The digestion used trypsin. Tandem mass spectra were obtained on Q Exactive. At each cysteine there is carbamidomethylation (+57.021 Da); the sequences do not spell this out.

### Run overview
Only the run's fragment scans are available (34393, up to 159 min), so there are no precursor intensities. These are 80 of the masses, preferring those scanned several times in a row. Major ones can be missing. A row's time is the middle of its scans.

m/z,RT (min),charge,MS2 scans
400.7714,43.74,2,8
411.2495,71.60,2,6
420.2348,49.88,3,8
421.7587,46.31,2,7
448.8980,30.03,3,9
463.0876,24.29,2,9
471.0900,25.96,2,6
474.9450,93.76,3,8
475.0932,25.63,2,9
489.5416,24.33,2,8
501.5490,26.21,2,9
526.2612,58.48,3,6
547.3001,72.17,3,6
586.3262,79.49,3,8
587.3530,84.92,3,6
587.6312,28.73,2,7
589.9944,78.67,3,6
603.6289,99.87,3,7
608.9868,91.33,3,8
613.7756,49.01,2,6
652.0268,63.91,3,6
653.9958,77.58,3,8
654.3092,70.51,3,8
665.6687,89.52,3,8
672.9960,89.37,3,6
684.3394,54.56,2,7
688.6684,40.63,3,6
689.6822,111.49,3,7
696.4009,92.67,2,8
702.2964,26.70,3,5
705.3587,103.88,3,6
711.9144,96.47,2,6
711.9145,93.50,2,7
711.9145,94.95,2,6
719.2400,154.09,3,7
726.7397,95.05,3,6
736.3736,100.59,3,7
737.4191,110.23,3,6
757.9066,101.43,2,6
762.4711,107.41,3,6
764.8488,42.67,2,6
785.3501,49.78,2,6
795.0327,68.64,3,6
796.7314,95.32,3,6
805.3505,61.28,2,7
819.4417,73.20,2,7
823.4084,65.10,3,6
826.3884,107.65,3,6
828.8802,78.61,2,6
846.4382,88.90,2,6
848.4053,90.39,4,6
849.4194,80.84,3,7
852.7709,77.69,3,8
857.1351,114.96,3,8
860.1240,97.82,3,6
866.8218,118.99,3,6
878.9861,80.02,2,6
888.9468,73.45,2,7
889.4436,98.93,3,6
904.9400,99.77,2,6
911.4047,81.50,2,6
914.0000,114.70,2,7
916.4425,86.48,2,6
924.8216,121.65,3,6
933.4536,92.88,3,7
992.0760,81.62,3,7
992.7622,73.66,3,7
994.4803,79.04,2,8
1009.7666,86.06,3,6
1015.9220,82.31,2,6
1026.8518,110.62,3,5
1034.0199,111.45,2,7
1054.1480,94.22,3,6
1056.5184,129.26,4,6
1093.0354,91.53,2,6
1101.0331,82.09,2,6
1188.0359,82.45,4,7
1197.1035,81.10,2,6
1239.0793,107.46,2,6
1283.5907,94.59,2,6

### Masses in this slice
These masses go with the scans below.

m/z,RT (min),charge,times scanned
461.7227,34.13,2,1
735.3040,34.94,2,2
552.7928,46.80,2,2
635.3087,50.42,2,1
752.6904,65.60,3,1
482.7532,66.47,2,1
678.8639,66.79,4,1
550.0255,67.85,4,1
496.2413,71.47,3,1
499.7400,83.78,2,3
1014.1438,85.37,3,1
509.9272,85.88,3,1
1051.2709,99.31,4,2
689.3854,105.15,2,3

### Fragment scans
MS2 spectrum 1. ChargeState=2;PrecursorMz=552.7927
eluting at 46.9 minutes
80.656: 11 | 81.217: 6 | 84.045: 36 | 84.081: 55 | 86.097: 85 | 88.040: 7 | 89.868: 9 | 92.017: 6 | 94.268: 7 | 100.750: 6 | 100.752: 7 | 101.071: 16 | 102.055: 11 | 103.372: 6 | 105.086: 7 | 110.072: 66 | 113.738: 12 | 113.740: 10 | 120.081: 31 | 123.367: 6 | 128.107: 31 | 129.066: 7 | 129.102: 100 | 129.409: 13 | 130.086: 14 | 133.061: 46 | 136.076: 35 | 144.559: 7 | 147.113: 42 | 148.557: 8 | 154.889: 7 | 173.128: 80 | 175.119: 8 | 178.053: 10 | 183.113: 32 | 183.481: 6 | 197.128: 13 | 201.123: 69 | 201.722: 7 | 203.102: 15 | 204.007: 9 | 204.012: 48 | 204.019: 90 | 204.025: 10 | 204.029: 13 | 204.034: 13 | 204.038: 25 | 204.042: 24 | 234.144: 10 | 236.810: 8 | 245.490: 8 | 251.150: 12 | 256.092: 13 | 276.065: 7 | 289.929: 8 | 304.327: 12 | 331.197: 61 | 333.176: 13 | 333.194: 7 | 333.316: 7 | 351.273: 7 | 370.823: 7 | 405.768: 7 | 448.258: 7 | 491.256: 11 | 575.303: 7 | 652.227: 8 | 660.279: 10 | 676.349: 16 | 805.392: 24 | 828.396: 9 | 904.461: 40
Assignment: VTVETLEGEK
Confidence in the match: high, 99%
Other possibilities: none
Peak assignments:
84.045: Imm-E-18
84.081: Imm-K-17
86.097: Imm-L/I
102.055: Imm-E
129.102: y1-18
130.086: y1-17
147.113: y1
173.128: a2
183.113: b2-18
201.123: b2
333.176: y3
575.303: y5
676.349: y6
805.392: y7
904.461: y8

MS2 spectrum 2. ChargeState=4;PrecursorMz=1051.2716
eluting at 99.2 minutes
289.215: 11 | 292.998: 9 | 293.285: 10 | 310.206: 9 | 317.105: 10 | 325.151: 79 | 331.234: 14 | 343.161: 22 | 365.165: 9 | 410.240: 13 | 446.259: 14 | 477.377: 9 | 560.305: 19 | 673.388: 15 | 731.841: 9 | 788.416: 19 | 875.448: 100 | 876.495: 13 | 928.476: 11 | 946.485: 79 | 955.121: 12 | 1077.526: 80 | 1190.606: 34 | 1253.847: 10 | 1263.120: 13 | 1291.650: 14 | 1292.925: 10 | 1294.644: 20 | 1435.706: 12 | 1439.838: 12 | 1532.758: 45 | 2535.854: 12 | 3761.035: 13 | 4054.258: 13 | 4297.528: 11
Assignment: VIESGPNDHVFVYFTDHGAPGLVAFPSGTLMASDLNDAIK
Confidence in the match: fairly high, 90%
Other possibilities: none
Peak assignments:
331.234: y3
343.161: DLN internal
446.259: y4
560.305: y5
673.388: y6
788.416: y7
875.448: y8
928.476: y9-18
946.485: y9
1077.526: y10
1190.606: y11
1291.650: y12
1294.644: b12
1435.706: y14
1532.758: y15

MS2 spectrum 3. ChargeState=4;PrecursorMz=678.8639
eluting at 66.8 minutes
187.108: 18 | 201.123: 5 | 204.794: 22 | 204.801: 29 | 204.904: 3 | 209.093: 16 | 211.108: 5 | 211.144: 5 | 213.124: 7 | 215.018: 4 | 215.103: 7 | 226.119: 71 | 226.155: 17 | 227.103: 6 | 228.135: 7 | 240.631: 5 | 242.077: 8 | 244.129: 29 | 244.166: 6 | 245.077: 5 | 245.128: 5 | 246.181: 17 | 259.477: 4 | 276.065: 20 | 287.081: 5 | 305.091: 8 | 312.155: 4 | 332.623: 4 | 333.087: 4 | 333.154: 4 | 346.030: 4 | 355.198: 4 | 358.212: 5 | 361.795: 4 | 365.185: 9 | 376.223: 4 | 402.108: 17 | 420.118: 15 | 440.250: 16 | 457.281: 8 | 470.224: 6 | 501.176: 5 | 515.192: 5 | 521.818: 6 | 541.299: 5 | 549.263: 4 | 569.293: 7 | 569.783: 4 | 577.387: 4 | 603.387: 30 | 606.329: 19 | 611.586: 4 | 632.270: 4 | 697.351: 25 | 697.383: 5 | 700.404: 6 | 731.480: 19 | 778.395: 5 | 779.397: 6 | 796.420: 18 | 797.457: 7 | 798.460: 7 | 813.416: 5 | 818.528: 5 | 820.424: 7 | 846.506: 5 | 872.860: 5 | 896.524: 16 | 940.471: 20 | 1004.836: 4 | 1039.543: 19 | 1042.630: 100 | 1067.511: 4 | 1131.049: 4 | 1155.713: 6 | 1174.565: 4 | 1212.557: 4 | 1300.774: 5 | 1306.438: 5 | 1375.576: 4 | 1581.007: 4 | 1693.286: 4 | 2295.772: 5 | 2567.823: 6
Assignment: DKPKEDVQVVDCGSLPVDKPFLVK
Confidence in the match: fairly high, 90%
Other possibilities: none
Peak assignments:
226.119: b2-18
227.103: b2-17
244.129: b2
246.181: y2
287.081: CGS-18 internal
305.091: CGS internal
312.155: PVD internal
333.087: DCG internal
355.198: PKE internal
358.212: PFL internal
420.118: DCGS internal
440.250: PVDK internal
457.281: PFLV internal
470.224: PKED internal
521.818: y9^2
569.293: PKEDV internal
603.387: y5
697.351: PKEDVQ internal
731.480: y6
779.397: y14-17^2
846.506: y7
940.471: b8
1039.543: b9
1042.630: y9
1155.713: y10

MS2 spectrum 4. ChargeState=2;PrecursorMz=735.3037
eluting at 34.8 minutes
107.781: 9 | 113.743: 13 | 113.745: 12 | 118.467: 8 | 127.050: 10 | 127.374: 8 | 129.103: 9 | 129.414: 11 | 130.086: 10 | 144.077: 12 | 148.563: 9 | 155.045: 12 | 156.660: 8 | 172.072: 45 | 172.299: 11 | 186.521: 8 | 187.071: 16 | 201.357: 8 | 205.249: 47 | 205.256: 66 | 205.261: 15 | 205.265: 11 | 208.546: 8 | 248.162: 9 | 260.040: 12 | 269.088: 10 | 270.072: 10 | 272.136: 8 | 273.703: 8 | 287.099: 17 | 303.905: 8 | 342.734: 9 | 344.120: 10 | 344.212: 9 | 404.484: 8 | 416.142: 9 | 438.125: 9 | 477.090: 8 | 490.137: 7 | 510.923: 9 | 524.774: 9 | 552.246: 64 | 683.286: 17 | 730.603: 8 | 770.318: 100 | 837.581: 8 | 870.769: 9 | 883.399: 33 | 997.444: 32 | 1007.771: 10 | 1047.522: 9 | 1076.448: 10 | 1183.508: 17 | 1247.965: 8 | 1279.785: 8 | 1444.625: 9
Assignment: NGDGENLSMGCSTK
Confidence in the match: high, 99%
Other possibilities: none
Peak assignments:
129.103: y1-18
130.086: y1-17
144.077: a2
155.045: b2-17
172.072: b2
187.071: GE internal
248.162: y2
269.088: b3-18
270.072: b3-17
287.099: b3
344.120: b4
416.142: DGEN internal
552.246: y5
683.286: y6
770.318: y7
883.399: y8
997.444: y9
1183.508: y11

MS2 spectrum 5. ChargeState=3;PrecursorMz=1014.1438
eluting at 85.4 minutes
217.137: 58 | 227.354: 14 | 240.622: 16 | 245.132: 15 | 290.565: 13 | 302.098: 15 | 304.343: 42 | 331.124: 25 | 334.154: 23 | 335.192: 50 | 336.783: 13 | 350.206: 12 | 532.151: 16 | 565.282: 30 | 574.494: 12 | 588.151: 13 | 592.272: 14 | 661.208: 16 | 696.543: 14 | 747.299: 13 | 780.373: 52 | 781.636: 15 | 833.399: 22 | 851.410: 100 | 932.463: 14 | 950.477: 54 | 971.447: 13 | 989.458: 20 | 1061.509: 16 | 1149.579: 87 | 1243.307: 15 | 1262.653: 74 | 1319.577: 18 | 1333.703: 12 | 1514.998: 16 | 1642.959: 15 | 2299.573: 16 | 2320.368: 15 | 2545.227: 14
Assignment: MLGKDEESVSDQMNDVLAQVATNTETSK
Confidence in the match: fairly high, 90%
Other possibilities: none
Peak assignments:
217.137: a2
245.132: b2
331.124: SDQ internal
335.192: y3
565.282: y5
780.373: y7
833.399: y8-18
851.410: y8
932.463: y9-18
950.477: y9
971.447: b9-18
989.458: b9
1061.509: y10-17
1149.579: y11
1262.653: y12
1319.577: b12

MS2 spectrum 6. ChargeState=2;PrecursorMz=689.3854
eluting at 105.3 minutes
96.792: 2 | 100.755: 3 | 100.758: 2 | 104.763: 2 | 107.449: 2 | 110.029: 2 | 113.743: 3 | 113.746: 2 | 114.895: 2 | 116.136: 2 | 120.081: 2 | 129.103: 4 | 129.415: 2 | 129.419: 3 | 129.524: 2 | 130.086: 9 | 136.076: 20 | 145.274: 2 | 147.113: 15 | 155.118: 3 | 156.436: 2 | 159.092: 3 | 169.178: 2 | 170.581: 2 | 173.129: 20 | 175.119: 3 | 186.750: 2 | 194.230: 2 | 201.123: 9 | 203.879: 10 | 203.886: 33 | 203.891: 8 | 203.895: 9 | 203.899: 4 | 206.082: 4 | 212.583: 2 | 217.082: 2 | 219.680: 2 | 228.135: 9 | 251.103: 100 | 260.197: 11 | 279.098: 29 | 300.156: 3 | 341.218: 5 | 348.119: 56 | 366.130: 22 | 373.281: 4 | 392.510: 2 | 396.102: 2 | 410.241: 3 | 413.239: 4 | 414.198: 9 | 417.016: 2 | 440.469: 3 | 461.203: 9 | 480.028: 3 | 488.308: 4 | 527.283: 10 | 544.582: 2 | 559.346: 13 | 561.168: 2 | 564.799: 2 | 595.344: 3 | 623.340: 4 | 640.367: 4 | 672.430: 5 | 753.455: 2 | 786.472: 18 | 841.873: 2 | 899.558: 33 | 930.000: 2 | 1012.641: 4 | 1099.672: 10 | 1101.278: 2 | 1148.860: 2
Assignment: DYSILNLADIIK
Confidence in the match: high, 99%
Other possibilities: none
Peak assignments:
129.103: y1-18
130.086: y1-17
136.076: Imm-Y
147.113: y1
173.129: SI-28 internal
201.123: SI internal
228.135: LN internal
251.103: a2
260.197: y2
279.098: b2
300.156: LAD internal
341.218: ILN internal
348.119: b3-18
366.130: b3
373.281: y3
413.239: LADI internal
414.198: NLAD internal
461.203: b4-18
488.308: y4
559.346: y5
672.430: y6
786.472: y7
899.558: y8
1012.641: y9
1099.672: y10

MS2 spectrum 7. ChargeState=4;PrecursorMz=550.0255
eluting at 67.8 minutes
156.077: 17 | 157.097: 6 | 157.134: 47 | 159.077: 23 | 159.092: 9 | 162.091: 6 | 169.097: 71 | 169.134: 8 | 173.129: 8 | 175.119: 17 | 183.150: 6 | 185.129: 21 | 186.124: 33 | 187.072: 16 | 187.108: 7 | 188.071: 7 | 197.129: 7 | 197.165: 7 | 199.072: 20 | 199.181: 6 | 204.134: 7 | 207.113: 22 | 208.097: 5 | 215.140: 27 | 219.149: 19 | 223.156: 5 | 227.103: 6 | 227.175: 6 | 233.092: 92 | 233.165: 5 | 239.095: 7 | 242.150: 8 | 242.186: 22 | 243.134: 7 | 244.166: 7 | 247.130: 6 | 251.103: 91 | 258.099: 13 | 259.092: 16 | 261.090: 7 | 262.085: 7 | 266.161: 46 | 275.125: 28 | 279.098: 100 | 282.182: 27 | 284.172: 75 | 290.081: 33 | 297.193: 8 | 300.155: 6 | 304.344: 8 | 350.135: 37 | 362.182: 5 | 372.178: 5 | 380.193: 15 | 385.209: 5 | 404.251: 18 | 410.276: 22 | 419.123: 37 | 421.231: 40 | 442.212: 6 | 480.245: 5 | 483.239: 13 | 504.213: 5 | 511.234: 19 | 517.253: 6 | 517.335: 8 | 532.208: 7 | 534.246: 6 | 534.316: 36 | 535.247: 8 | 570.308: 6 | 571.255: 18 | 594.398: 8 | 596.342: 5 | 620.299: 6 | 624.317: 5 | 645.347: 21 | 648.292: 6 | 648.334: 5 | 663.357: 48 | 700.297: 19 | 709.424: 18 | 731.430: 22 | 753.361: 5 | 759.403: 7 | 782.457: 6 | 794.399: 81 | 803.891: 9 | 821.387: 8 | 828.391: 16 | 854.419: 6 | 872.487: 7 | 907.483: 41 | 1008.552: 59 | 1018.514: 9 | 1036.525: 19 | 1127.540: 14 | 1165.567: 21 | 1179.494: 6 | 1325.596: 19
Assignment: YDALKPAICEEIMQ[Deamidated]LHHK
Confidence in the match: high, 99%
Other possibilities: none
Peak assignments:
251.103: a2
261.090: b2-18
266.161: y2-18
279.098: b2
282.182: PAI internal
284.172: y2
297.193: KPA internal
300.155: DAL internal
350.135: b3
372.178: EEI internal
380.193: Q[Deamidated]LH internal
410.276: ALKP internal
419.123: CEE internal
421.231: y3
442.212: PAIC internal
511.234: MQ[Deamidated]LH internal
517.253: Q[Deamidated]LHH internal
532.208: ICEE internal
534.316: y4
571.255: PAICE internal
663.357: y5
700.297: PAICEE internal
759.403: b7
794.399: y6
803.891: y13^2
872.487: b8
907.483: y7
1018.514: y8-18
1036.525: y8
1165.567: y9
1325.596: y10

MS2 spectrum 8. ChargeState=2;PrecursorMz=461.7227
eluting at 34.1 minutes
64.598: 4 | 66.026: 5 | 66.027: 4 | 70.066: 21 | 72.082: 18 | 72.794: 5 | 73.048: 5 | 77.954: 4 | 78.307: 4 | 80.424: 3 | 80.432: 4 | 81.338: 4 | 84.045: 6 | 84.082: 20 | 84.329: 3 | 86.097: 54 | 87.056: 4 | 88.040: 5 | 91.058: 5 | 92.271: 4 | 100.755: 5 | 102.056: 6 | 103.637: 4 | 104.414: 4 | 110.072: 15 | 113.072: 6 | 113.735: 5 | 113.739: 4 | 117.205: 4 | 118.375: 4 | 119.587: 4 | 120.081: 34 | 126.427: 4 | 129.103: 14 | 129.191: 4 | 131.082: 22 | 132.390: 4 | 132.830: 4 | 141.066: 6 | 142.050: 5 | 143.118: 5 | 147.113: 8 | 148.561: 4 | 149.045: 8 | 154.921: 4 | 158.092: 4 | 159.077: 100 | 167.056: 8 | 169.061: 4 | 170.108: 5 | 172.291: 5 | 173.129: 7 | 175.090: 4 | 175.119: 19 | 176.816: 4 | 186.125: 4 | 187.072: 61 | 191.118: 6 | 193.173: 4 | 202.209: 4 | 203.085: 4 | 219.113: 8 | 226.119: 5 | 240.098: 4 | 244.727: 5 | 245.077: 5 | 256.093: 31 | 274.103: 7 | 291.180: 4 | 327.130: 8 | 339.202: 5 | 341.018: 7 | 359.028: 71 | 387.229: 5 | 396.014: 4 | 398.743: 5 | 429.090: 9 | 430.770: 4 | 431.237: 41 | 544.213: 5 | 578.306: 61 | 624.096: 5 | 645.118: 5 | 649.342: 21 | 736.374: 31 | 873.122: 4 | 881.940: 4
Assignment: DASAFANAR
Confidence in the match: high, 99%
Other possibilities: none
Peak assignments:
87.056: Imm-N
88.040: a1
120.081: Imm-F
158.092: y1-17
159.077: a2
169.061: b2-18
175.119: y1
187.072: b2
191.118: AF-28 internal
219.113: AF internal
256.093: b3-18
274.103: b3
327.130: b4-18
431.237: y4
578.306: y5
649.342: y6
736.374: y7

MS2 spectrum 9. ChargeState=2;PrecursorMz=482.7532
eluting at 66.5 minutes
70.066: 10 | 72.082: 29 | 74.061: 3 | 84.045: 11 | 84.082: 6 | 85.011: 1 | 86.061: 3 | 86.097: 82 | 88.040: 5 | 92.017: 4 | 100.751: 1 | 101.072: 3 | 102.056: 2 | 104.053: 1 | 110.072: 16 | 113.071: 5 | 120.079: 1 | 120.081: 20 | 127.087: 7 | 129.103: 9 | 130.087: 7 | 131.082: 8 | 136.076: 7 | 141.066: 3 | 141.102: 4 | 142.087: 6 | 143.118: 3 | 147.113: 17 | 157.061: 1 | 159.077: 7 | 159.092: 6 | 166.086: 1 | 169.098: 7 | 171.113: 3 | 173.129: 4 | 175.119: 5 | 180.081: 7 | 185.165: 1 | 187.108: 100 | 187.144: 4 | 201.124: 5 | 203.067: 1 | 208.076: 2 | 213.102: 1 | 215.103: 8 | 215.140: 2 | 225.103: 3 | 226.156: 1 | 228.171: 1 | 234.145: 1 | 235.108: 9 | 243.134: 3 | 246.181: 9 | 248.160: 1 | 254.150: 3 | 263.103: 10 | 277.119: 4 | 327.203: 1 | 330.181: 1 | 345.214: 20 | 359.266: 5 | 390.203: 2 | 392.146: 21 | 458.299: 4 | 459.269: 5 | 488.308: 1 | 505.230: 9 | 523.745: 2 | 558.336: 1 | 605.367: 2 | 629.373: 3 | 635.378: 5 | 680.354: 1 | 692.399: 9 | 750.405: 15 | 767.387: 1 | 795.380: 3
Assignment: DVDFELVK
Confidence in the match: high, 99%
Other possibilities: none
Peak assignments:
72.082: Imm-V
84.045: Imm-E-18
84.082: Imm-K-17
86.097: Imm-L/I
88.040: a1
102.056: Imm-E
120.081: Imm-F
129.103: y1-18
130.087: y1-17
147.113: y1
187.108: a2
215.103: b2
215.140: EL-28 internal
228.171: y2-18
235.108: DF-28 internal
243.134: EL internal
246.181: y2
263.103: DF internal
277.119: FE internal
359.266: y3
390.203: FEL internal
392.146: DFE internal
488.308: y4
505.230: DFEL internal
635.378: y5
750.405: y6

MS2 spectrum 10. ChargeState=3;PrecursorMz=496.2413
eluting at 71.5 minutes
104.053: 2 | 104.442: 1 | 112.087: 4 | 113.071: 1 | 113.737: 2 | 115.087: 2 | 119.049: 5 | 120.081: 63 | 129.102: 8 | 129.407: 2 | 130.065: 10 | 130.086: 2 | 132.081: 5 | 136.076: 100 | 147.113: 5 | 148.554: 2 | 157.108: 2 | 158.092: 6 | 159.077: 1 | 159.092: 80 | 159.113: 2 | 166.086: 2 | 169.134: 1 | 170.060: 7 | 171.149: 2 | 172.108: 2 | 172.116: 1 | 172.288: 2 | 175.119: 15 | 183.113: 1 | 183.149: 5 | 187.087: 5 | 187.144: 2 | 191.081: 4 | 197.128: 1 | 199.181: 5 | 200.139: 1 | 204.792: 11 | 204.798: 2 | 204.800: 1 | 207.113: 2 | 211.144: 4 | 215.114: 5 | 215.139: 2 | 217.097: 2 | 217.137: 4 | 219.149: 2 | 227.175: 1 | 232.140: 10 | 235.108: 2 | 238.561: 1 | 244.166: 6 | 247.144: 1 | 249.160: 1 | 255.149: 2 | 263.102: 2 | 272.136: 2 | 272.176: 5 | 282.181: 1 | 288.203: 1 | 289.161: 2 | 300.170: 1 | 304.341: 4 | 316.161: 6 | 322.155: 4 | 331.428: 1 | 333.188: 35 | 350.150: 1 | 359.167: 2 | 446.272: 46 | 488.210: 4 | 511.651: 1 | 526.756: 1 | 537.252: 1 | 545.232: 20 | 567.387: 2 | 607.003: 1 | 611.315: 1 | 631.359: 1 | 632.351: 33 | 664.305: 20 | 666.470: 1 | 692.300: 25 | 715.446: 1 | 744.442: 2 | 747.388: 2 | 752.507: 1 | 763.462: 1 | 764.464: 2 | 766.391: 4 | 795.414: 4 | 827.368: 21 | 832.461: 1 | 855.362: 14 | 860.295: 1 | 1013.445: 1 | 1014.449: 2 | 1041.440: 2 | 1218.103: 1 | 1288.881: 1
Assignment: RDSEGFYWITGR
Confidence in the match: high, 99%
Other possibilities: none
Peak assignments:
112.087: Imm-R-17
120.081: Imm-F
136.076: Imm-Y
157.108: y1-18
158.092: y1-17
159.077: TG internal
159.092: Imm-W
175.119: y1
187.144: IT-28 internal
197.128: IT-18 internal
215.114: y2-17
215.139: IT internal
232.140: y2
272.136: b2
272.176: WI-28 internal
300.170: WI internal
316.161: y3-17
322.155: YW-28 internal
333.188: y3
350.150: YW internal
359.167: b3
446.272: y4
488.210: b4
545.232: b5
632.351: y5
664.305: a6
692.300: b6
795.414: y6
827.368: a7
855.362: b7
1013.445: a8
1014.449: a8 iso1
1041.440: b8

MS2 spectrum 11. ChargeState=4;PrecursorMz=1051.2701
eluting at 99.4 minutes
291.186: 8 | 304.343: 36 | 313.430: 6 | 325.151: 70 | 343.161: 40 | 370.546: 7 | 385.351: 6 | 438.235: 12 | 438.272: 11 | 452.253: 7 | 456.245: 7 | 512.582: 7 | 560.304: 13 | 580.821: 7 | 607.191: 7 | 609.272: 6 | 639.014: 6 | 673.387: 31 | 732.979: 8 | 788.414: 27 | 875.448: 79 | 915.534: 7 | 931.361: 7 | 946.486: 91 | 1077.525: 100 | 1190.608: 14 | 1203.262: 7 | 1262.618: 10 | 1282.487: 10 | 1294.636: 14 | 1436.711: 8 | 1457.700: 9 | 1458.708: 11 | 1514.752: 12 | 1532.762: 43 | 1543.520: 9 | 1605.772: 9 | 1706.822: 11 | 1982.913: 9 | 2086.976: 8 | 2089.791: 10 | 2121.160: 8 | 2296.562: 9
Same precursor as scan 2 and at about the same time. Recurring here: scan 2's y5, y6, y7, y8, y9, y10, y11 and y15.
Assignment: VIESGPNDHVFVYFTDHGAPGLVAFPSGTLMASDLNDAIK
Confidence in the match: fairly high, 90%
Other possibilities: none
Peak assignments:
343.161: DLN internal
438.272: PGLVA internal
456.245: PSGTL internal
560.304: y5
673.387: y6
788.414: y7
875.448: y8
946.486: y9
1077.525: y10
1190.608: y11
1294.636: b12
1457.700: b13
1458.708: b13 iso1
1514.752: y15-18
1532.762: y15

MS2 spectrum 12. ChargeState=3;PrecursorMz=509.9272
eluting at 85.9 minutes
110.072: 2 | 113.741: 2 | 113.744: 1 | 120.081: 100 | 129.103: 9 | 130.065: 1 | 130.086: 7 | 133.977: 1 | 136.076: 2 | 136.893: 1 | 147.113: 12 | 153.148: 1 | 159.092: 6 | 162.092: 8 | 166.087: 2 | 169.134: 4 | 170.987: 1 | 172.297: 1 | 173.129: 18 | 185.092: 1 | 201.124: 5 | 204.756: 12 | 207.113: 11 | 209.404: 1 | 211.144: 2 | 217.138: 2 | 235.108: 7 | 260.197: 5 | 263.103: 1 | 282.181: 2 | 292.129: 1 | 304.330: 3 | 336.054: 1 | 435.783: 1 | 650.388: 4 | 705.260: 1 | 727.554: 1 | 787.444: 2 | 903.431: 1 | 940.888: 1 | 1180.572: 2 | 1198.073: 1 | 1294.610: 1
Assignment: FSLMDFHYQVLK
Confidence in the match: fairly high, 90%
Other possibilities: none
Peak assignments:
110.072: Imm-H
120.081: Imm-F
129.103: y1-18
130.086: y1-17
136.076: Imm-Y
147.113: y1
173.129: SL-28 internal
201.124: SL internal
207.113: a2
235.108: b2
260.197: y2
263.103: DF internal
292.129: YQ internal
650.388: y5
787.444: y6
1180.572: y9

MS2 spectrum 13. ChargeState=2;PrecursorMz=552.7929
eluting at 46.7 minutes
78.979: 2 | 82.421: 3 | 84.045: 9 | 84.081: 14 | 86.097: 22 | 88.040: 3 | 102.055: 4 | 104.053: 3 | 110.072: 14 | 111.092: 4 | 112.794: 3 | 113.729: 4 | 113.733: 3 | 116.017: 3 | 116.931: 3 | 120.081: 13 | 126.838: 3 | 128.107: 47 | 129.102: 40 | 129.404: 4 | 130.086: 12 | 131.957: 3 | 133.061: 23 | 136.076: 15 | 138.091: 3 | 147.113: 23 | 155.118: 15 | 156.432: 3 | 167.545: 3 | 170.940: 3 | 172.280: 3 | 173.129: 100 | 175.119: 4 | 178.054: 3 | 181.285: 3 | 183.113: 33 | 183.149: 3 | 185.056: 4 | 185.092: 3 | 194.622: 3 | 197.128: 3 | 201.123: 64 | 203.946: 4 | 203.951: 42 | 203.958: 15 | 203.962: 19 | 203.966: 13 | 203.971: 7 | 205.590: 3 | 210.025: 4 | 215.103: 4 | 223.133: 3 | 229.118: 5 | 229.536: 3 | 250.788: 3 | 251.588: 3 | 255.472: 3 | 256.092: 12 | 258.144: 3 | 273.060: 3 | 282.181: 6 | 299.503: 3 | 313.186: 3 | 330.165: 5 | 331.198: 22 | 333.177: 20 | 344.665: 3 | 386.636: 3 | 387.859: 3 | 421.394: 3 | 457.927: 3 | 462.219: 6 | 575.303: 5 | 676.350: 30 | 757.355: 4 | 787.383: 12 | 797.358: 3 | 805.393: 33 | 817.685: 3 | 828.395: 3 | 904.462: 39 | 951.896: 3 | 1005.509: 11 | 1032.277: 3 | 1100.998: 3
The same precursor as scan 1 and at about the same time. Recurring here: scan 1's b2, y1, y3, y5, y6, y7 and y8.
Assignment: VTVETLEGEK
Confidence in the match: high, 99%
Other possibilities: none
Peak assignments:
84.045: Imm-E-18
84.081: Imm-K-17
86.097: Imm-L/I
102.055: Imm-E
129.102: y1-18
130.086: y1-17
147.113: y1
173.129: a2
183.113: b2-18
201.123: b2
229.118: VE internal
258.144: y2-18
282.181: b3-18
330.165: y6-17^2
333.177: y3
462.219: y4
575.303: y5
676.350: y6
787.383: y7-18
805.393: y7
904.462: y8
1005.509: y9

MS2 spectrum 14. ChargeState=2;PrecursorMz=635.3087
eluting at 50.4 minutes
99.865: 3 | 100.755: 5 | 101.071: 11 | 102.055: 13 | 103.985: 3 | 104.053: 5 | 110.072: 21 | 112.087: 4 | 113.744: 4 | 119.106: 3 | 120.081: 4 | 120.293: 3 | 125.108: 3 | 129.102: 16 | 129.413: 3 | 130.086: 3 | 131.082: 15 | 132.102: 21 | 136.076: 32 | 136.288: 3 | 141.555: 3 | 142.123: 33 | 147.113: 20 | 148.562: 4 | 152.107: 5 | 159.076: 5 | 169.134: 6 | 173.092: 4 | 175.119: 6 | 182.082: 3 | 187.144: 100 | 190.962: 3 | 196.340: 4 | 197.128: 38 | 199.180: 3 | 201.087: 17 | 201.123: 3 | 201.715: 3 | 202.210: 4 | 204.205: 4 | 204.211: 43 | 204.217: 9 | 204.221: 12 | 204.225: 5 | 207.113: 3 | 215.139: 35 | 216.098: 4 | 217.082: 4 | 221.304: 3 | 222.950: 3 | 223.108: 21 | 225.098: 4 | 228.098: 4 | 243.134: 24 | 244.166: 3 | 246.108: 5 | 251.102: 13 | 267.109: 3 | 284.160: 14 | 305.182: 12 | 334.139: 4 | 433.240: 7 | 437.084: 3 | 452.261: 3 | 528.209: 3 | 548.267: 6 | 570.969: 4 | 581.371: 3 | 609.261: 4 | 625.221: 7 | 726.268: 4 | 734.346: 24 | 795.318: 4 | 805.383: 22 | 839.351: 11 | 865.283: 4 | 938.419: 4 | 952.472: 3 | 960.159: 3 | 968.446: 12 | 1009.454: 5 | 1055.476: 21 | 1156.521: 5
Assignment: ITSYAWDQSAK
Confidence in the match: high, 99%
Other possibilities: none
Peak assignments:
101.071: Imm-Q
129.102: y1-18
130.086: y1-17
131.082: SA-28 internal
136.076: Imm-Y
147.113: y1
159.076: SA internal
187.144: a2
197.128: b2-18
201.123: y2-17
215.139: b2
216.098: QS internal
223.108: SY-28 internal
251.102: SY internal
284.160: b3-18
305.182: y3
433.240: y4
548.267: y5
734.346: y6
805.383: y7
968.446: y8
1055.476: y9
1156.521: y10

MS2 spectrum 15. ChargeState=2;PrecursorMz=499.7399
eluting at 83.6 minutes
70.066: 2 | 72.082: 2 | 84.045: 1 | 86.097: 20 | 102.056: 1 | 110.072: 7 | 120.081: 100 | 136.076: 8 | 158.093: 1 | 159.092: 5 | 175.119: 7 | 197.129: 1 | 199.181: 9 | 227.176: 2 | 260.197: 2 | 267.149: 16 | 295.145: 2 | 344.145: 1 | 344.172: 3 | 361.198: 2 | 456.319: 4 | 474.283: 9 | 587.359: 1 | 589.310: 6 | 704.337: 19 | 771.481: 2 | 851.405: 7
Assignment: FFDDLWR
Confidence in the match: fairly high, 95%
Other possibilities: FFDDIWR (very low, 5%)
Mass alone cannot separate the I and L versions.
Peak assignments (first sequence):
86.097: Imm-L/I
120.081: Imm-F
158.093: y1-17
159.092: Imm-W
175.119: y1
267.149: a2
295.145: b2
344.145: DDL internal
344.172: y2-17
361.198: y2
474.283: y3
589.310: y4
704.337: y5
851.405: y6

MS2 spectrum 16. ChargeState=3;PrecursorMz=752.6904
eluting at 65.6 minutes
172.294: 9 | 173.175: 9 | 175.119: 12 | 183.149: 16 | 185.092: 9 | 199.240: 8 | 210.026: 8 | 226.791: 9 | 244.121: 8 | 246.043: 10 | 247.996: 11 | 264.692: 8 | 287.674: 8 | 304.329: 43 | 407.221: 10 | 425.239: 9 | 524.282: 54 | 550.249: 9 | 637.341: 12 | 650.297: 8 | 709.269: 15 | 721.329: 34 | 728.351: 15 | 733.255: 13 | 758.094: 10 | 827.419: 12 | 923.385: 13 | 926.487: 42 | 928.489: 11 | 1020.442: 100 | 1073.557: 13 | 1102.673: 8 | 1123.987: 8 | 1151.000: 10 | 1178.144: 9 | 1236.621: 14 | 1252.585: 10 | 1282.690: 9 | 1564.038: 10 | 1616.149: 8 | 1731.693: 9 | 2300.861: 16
Assignment: RSIPNCVVFYPSDAVSCER
Confidence in the match: high, 99%
Other possibilities: none
Peak assignments:
175.119: y1
650.297: y5
721.329: y6
728.351: b6
827.419: b7
923.385: y8
926.487: b8
1020.442: y9
1073.557: b9
1236.621: b10

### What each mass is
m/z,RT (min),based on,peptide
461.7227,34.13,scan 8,DASAFANAR
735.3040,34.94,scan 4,NGDGENLSMGCSTK
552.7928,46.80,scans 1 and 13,VTVETLEGEK
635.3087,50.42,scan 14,ITSYAWDQSAK
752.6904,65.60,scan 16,RSIPNCVVFYPSDAVSCER
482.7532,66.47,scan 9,DVDFELVK
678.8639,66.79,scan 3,DKPKEDVQVVDCGSLPVDKPFLVK
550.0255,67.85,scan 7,YDALKPAICEEIMQ[Deamidated]LHHK
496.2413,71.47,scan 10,RDSEGFYWITGR
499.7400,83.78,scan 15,FFDDLWR
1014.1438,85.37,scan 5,MLGKDEESVSDQMNDVLAQVATNTETSK
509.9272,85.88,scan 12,FSLMDFHYQVLK
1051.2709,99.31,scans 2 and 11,VIESGPNDHVFVYFTDHGAPGLVAFPSGTLMASDLNDAIK
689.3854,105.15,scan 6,DYSILNLADIIK